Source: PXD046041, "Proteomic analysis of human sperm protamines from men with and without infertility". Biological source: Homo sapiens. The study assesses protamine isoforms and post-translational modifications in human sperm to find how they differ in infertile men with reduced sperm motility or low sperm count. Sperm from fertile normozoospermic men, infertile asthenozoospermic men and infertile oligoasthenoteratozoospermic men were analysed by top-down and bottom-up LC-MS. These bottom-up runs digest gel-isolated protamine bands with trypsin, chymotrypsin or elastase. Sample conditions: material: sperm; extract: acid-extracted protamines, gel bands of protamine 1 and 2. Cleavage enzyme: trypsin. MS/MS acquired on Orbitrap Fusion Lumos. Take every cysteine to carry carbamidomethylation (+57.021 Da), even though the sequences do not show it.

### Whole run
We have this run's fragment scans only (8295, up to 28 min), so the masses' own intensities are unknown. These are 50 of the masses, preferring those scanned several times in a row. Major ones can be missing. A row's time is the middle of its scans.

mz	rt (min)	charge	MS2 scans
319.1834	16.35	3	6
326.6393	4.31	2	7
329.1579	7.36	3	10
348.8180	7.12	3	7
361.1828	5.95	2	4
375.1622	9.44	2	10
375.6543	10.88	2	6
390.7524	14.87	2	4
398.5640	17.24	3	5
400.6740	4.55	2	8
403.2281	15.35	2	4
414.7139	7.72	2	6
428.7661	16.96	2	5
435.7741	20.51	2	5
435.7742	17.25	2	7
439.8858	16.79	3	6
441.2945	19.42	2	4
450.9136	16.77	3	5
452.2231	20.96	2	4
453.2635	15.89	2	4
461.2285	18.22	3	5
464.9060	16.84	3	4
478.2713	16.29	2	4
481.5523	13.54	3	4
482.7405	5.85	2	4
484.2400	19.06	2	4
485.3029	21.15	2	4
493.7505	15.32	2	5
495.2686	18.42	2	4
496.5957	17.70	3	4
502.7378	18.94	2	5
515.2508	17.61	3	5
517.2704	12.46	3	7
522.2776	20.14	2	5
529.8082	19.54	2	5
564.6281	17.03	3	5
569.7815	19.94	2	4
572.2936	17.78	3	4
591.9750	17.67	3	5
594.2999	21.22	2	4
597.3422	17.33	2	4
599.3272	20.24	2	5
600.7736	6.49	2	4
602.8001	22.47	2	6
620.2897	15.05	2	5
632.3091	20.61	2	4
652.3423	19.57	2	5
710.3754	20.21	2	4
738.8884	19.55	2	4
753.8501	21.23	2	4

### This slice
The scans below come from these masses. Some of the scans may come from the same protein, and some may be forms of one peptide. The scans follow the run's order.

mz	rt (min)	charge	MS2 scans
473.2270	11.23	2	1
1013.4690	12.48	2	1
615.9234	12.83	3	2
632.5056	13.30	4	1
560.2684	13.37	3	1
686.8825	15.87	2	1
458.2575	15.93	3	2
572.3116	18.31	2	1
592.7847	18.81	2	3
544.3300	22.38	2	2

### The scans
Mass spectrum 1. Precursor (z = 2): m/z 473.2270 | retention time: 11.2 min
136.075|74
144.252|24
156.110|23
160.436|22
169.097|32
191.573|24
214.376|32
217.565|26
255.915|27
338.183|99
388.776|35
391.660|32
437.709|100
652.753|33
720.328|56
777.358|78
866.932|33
Suggested sequence: APGPSTCQK, probability 90%
Explained peaks: 720.328 [y6], 777.358 [y7], 437.709 [y8++], 169.097 [b2]

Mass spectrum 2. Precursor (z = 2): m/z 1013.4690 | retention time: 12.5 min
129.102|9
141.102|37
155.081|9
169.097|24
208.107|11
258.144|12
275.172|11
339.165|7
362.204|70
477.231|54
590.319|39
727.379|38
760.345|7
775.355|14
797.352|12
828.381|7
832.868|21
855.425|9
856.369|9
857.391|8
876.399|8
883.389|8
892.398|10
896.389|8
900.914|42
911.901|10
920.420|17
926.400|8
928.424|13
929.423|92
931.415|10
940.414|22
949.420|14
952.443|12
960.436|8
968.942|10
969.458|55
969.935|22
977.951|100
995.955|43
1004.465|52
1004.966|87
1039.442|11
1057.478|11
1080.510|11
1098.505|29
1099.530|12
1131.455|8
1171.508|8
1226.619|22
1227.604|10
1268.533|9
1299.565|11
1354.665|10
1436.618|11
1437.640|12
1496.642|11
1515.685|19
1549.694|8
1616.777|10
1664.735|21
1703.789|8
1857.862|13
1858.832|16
Compared with scan 1, this peptide measures about 1080.48 Da heavier. The peaks in common include scan 1's b2. Shifted by that mass, divided by the ion's charge: that scan's y7 to 1857.862 (y16 here), y8++ to 977.951 (y17++ here).
Suggested sequence: APGPSTCQ[Deamidated]KENQHLDSQK, probability 98%
Explained peaks: 275.172 [y2], 362.204 [y3], 477.231 [y4], 590.319 [y5], 727.379 [y6], 855.425 [y7], 969.458 [y8], 1098.505 [y9], 1226.619 [y10], 1515.685 [y12], 1703.789 [y14], 900.914 [y15++], 1857.862 [y16], 929.423 [y16++], 977.951 [y17++], 169.097 [b2], 928.424 [b9], 1057.478 [b10], 1171.508 [b11], 1299.565 [b12], 1436.618 [b13], 1549.694 [b14], 775.355 [b14++], 1664.735 [b15], 832.868 [b15++], 876.399 [b16++], 940.414 [b17++], 129.102 [y1-H2O], 258.144 [y2-NH3], 952.443 [y8-NH3], 1080.510 [y9-H2O], 892.398 [y15-NH3++], 920.420 [y16-H2O++], 968.942 [y17-H2O++], 208.107 [b3-H2O], 1039.442 [b10-H2O], 931.415 [b17-H2O++], 141.102 [a2], 1004.465 [parent-H2O++], 1004.966 [parent-NH3++], 155.081 [int. PG], 339.165 [int. PGPS]

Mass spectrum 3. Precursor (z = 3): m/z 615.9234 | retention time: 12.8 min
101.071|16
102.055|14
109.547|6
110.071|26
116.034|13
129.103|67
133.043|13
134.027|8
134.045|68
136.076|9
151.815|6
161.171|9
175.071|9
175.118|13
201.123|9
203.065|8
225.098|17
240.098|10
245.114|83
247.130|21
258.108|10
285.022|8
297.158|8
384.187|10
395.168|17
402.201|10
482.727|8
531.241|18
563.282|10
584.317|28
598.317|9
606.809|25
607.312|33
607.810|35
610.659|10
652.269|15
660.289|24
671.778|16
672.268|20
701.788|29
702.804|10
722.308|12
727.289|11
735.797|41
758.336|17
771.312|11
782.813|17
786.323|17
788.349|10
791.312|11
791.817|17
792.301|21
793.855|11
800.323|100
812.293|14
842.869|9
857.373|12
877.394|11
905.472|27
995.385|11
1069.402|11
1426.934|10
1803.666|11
Suggested sequence: SDKAEEQCQEHQELD, probability 99%
Explained peaks: 134.045 [y1], 247.130 [y2], 203.065 [b2], 402.201 [b4], 531.241 [b5], 660.289 [b6], 788.349 [b7], 671.778 [b11++], 735.797 [b12++], 800.323 [b13++], 116.034 [y1-H2O], 384.187 [b4-H2O], 771.312 [b7-NH3], 727.289 [b12-NH3++], 791.312 [b13-H2O++], 791.817 [b13-NH3++], 175.071 [a2], 395.168 [int. QEH], 101.071 [immonium Q], 102.055 [immonium E], 110.071 [immonium H], 133.043 [immonium C(cam)]

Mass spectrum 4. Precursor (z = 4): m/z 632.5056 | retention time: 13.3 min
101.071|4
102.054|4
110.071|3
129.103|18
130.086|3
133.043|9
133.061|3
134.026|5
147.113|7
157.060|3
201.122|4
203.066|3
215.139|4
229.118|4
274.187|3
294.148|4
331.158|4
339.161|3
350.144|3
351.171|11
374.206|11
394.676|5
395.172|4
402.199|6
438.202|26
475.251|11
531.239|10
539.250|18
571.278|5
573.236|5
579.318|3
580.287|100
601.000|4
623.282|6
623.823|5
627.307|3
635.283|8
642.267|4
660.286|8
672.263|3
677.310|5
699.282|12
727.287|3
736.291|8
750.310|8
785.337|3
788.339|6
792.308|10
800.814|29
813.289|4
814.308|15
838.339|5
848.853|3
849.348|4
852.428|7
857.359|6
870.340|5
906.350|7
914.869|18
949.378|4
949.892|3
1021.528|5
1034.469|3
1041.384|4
Against scan 3, the neutral mass is about 681.24 Da heavier. Shared peaks include scan 3's b2, b4, b5, b6 and b7.
Suggested sequence: SDKAEEQCQ[Deamidated]EHQELDCTSGM[Oxidation]K, probability 80% or SDKAEEQCQEHQ[Deamidated]ELDCTSGM[Oxidation]K, probability 15%
The fragments leave the site open.
Explained peaks (best match): 147.113 [y1], 294.148 [y2], 351.171 [y3], 438.202 [y4], 539.250 [y5], 699.282 [y6], 350.144 [y6++], 814.308 [y7], 870.340 [y14++], 203.066 [b2], 331.158 [b3], 402.199 [b4], 531.239 [b5], 660.286 [b6], 788.339 [b7], 394.676 [b7++], 672.263 [b11++], 736.291 [b12++], 800.814 [b13++], 857.359 [b14++], 914.869 [b15++], 129.103 [y1-H2O], 130.086 [y1-NH3], 475.251 [y5-CH4SO], 635.283 [y6-CH4SO], 750.310 [y7-CH4SO], 838.339 [y14-CH4SO++], 642.267 [b6-H2O], 727.287 [b12-H2O++], 792.308 [b13-NH3++], 906.350 [b15-NH3++], 374.206 [a4], 201.122 [int. LD-CO], 229.118 [int. LD], 101.071 [immonium Q], 102.054 [immonium E], 110.071 [immonium H], 133.043 [immonium C(cam)]

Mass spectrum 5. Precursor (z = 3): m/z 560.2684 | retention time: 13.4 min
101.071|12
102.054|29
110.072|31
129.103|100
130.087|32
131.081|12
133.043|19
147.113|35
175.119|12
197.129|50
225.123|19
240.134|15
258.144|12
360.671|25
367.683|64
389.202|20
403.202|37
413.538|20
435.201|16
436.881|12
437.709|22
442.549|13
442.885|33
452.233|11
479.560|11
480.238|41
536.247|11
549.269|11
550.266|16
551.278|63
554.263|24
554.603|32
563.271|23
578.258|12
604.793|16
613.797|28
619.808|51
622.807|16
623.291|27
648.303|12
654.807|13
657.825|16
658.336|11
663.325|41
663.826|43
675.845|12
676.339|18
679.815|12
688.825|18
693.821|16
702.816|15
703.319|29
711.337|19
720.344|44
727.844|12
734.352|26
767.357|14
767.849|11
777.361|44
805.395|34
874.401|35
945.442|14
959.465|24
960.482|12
Relative to scan 1, this peptide measures about 733.34 Da heavier. The peaks in common include scan 1's y6, y7 and y8++.
Suggested sequence: [Gln->pyro-Glu]-QLESHRAPGPSTCQK, probability 99%
Explained peaks: 147.113 [y1], 435.201 [y3], 536.247 [y4], 623.291 [y5], 720.344 [y6], 360.671 [y6++], 777.361 [y7], 874.401 [y8], 437.709 [y8++], 945.442 [y9], 551.278 [y10++], 619.808 [y11++], 663.325 [y12++], 442.549 [y12+++], 727.844 [y13++], 225.123 [b2], 578.258 [b5], 734.352 [b6], 367.683 [b6++], 805.395 [b7], 403.202 [b7++], 959.465 [b9], 480.238 [b9++], 622.807 [b12++], 702.816 [b13++], 129.103 [y1-H2O], 130.087 [y1-NH3], 258.144 [y2-NH3], 703.319 [y6-NH3], 654.807 [y12-NH3++], 563.271 [b11-H2O++], 613.797 [b12-H2O++], 693.821 [b13-H2O++], 197.129 [a2], 550.266 [a5], 554.263 [parent-H2O+++], 554.603 [parent-NH3+++], 101.071 [immonium Q], 102.054 [immonium E], 110.072 [immonium H], 133.043 [immonium C(cam)], 663.826 [y12++ M+1]

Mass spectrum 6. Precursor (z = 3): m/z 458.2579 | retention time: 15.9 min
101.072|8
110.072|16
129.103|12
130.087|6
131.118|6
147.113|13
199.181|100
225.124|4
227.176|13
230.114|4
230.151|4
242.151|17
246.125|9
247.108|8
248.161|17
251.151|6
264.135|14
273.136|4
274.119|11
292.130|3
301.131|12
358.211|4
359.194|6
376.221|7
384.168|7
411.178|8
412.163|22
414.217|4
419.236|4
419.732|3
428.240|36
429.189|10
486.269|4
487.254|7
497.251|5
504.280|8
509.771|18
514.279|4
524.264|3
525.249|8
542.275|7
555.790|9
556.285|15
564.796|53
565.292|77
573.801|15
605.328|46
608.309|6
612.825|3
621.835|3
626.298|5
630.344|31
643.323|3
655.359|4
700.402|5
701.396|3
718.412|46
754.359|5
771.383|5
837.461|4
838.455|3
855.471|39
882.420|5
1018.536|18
Suggested sequence: LIQYHLTQQTK, probability 99%
Explained peaks: 147.113 [y1], 248.161 [y2], 376.221 [y3], 504.280 [y4], 605.328 [y5], 718.412 [y6], 855.471 [y7], 428.240 [y7++], 1018.536 [y8], 509.771 [y8++], 573.801 [y9++], 630.344 [y10++], 227.176 [b2], 655.359 [b5], 129.103 [y1-H2O], 130.087 [y1-NH3], 230.151 [y2-H2O], 358.211 [y3-H2O], 359.194 [y3-NH3], 486.269 [y4-H2O], 487.254 [y4-NH3], 700.402 [y6-H2O], 837.461 [y7-H2O], 419.236 [y7-H2O++], 564.796 [y9-H2O++], 565.292 [y9-NH3++], 621.835 [y10-NH3++], 199.181 [a2], 230.114 [int. TQ], 242.151 [int. IQ], 251.151 [int. HL], 264.135 [int. QY-CO], 273.136 [int. YH-CO], 292.130 [int. QY], 301.131 [int. YH], 414.217 [int. YHL], 429.189 [int. QYH], 542.275 [int. IQYH], 101.072 [immonium Q], 110.072 [immonium H]

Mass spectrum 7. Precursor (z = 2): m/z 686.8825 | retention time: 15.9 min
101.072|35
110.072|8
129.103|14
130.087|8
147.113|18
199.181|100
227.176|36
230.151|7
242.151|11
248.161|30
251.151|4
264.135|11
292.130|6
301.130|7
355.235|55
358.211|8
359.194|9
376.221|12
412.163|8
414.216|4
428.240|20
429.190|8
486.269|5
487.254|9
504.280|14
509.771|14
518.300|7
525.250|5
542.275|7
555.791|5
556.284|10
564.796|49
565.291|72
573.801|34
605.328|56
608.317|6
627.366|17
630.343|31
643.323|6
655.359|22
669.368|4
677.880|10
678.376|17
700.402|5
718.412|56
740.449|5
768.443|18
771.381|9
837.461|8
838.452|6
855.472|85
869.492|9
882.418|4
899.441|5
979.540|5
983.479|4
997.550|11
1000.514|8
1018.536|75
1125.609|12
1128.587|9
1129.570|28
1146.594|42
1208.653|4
Same neutral mass as scan 6, at another charge and at about the same time. Recurring here: that scan's y5, y6, y7, y7++, y8, y8++, y9++ and y10++.
Suggested sequence: LIQYHLTQQTK, probability 99%
Explained peaks: 147.113 [y1], 248.161 [y2], 376.221 [y3], 504.280 [y4], 605.328 [y5], 718.412 [y6], 855.472 [y7], 428.240 [y7++], 1018.536 [y8], 509.771 [y8++], 1146.594 [y9], 573.801 [y9++], 630.343 [y10++], 227.176 [b2], 355.235 [b3], 518.300 [b4], 655.359 [b5], 768.443 [b6], 869.492 [b7], 997.550 [b8], 1125.609 [b9], 129.103 [y1-H2O], 130.087 [y1-NH3], 230.151 [y2-H2O], 358.211 [y3-H2O], 359.194 [y3-NH3], 486.269 [y4-H2O], 487.254 [y4-NH3], 700.402 [y6-H2O], 837.461 [y7-H2O], 838.452 [y7-NH3], 1128.587 [y9-H2O], 1129.570 [y9-NH3], 564.796 [y9-H2O++], 565.291 [y9-NH3++], 979.540 [b8-H2O], 1208.653 [b10-H2O], 199.181 [a2], 627.366 [a5], 740.449 [a6], 677.880 [parent-H2O++], 678.376 [parent-NH3++], 242.151 [int. IQ], 251.151 [int. HL], 264.135 [int. QY-CO], 292.130 [int. QY], 301.130 [int. YH], 414.216 [int. YHL], 429.190 [int. QYH], 542.275 [int. IQYH], 101.072 [immonium Q], 110.072 [immonium H]

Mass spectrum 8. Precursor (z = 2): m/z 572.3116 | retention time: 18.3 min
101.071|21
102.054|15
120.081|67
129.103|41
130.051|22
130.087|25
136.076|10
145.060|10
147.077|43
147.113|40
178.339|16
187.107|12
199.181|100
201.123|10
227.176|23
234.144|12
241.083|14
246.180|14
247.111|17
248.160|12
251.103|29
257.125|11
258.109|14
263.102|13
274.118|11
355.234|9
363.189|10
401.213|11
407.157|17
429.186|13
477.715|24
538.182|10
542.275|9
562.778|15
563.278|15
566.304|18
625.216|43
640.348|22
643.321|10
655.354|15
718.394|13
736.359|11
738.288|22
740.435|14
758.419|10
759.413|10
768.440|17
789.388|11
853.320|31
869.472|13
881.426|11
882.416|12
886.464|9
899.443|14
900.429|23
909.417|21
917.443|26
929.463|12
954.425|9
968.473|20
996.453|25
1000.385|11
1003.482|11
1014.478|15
Relative to scan 7, this peptide measures about 229.14 Da lighter. Shared peaks include scan 7's b2, b3, b5, b6 and b7. Shifted by that mass: scan 7's y3 to 147.077 (y1 here), y8 to 789.388 (y6 here), y9 to 917.443 (y7 here).
Suggested sequence: LIQYHLTQQ, probability 99%
Explained peaks: 147.077 [y1], 789.388 [y6], 917.443 [y7], 227.176 [b2], 355.234 [b3], 655.354 [b5], 768.440 [b6], 869.472 [b7], 130.051 [y1-NH3], 257.125 [y2-H2O], 258.109 [y2-NH3], 899.443 [y7-H2O], 900.429 [y7-NH3], 199.181 [a2], 429.186 [int. QYH], 542.275 [int. IQYH], 101.071 [immonium Q], 136.076 [immonium Y]

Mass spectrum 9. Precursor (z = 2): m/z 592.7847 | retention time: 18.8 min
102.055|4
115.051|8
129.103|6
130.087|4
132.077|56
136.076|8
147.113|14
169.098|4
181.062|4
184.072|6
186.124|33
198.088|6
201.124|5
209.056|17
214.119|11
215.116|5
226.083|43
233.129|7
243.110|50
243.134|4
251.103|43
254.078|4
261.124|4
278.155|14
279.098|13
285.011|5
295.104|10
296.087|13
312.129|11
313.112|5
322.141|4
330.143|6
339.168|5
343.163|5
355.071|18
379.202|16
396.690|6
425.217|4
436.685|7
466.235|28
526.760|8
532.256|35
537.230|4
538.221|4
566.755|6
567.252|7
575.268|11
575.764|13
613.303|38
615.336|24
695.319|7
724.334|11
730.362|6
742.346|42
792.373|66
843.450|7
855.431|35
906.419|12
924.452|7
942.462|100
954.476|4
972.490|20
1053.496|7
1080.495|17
Suggested sequence: NQSLEFSTMK, probability 99%
Explained peaks: 147.113 [y1], 278.155 [y2], 379.202 [y3], 466.235 [y4], 613.303 [y5], 742.346 [y6], 855.431 [y7], 942.462 [y8], 243.110 [b2], 330.143 [b3], 129.103 [y1-H2O], 130.087 [y1-NH3], 261.124 [y2-NH3], 724.334 [y6-H2O], 924.452 [y8-H2O], 1053.496 [y9-NH3], 526.760 [y9-H2O++], 226.083 [b2-NH3], 312.129 [b3-H2O], 313.112 [b3-NH3], 425.217 [b4-H2O], 215.116 [a2], 201.124 [int. SL], 243.134 [int. LE], 102.055 [immonium E]

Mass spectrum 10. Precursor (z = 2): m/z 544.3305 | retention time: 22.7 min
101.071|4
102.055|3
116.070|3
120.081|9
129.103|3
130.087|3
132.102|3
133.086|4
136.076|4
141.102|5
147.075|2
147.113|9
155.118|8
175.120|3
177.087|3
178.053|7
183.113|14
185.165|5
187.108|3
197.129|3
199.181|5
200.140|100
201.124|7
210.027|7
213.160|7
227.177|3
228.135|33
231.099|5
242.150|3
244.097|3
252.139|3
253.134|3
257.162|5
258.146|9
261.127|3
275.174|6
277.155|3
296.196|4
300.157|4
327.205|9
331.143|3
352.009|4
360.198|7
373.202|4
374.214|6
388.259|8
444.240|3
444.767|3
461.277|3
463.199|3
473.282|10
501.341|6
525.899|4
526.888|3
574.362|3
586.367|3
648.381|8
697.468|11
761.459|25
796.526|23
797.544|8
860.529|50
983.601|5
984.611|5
Suggested sequence: NIVLM[Oxidation]LIQK, probability 99%
Explained peaks: 147.113 [y1], 275.174 [y2], 388.259 [y3], 501.341 [y4], 648.381 [y5], 761.459 [y6], 860.529 [y7], 228.135 [b2], 327.205 [b3], 129.103 [y1-H2O], 130.087 [y1-NH3], 257.162 [y2-H2O], 258.146 [y2-NH3], 697.468 [y6-CH4SO], 796.526 [y7-CH4SO], 200.140 [a2], 185.165 [int. IV-CO], 199.181 [int. LI-CO], 213.160 [int. IV], 227.177 [int. LI], 242.150 [int. IQ], 261.127 [int. LM[Oxidation]], 360.198 [int. VLM[Oxidation]], 374.214 [int. LM[Oxidation]L], 473.282 [int. IVLM[Oxidation]], 101.071 [immonium Q]

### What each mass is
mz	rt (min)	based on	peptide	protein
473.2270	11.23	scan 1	APGPSTCQK	AKAP4
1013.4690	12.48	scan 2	APGPSTCQ[Deamidated]KENQHLDSQK	AKAP4
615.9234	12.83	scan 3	SDKAEEQCQEHQELD	AKAP4
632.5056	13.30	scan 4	SDKAEEQCQ[Deamidated]EHQELDCTSGM[Oxidation]K (site uncertain)	AKAP4
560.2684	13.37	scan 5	[Gln->pyro-Glu]-QLESHRAPGPSTCQK	AKAP4
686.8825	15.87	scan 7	LIQYHLTQQTK	AKAP4
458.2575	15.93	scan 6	LIQYHLTQQTK	AKAP4
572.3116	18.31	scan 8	LIQYHLTQQ	AKAP4
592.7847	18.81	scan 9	NQSLEFSTMK	AKAP4
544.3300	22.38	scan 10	NIVLM[Oxidation]LIQK	AKAP4

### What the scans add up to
- Scans 1, 2, 3, 4, 5, 6, 7, 8, 9 and 10: 9 peptides of A-kinase anchor protein 4 (AKAP4, Q5JQC9). These scans cover residues 462-471, 551-561, 600-623, 628-636 and 670-690 of its 854 residues.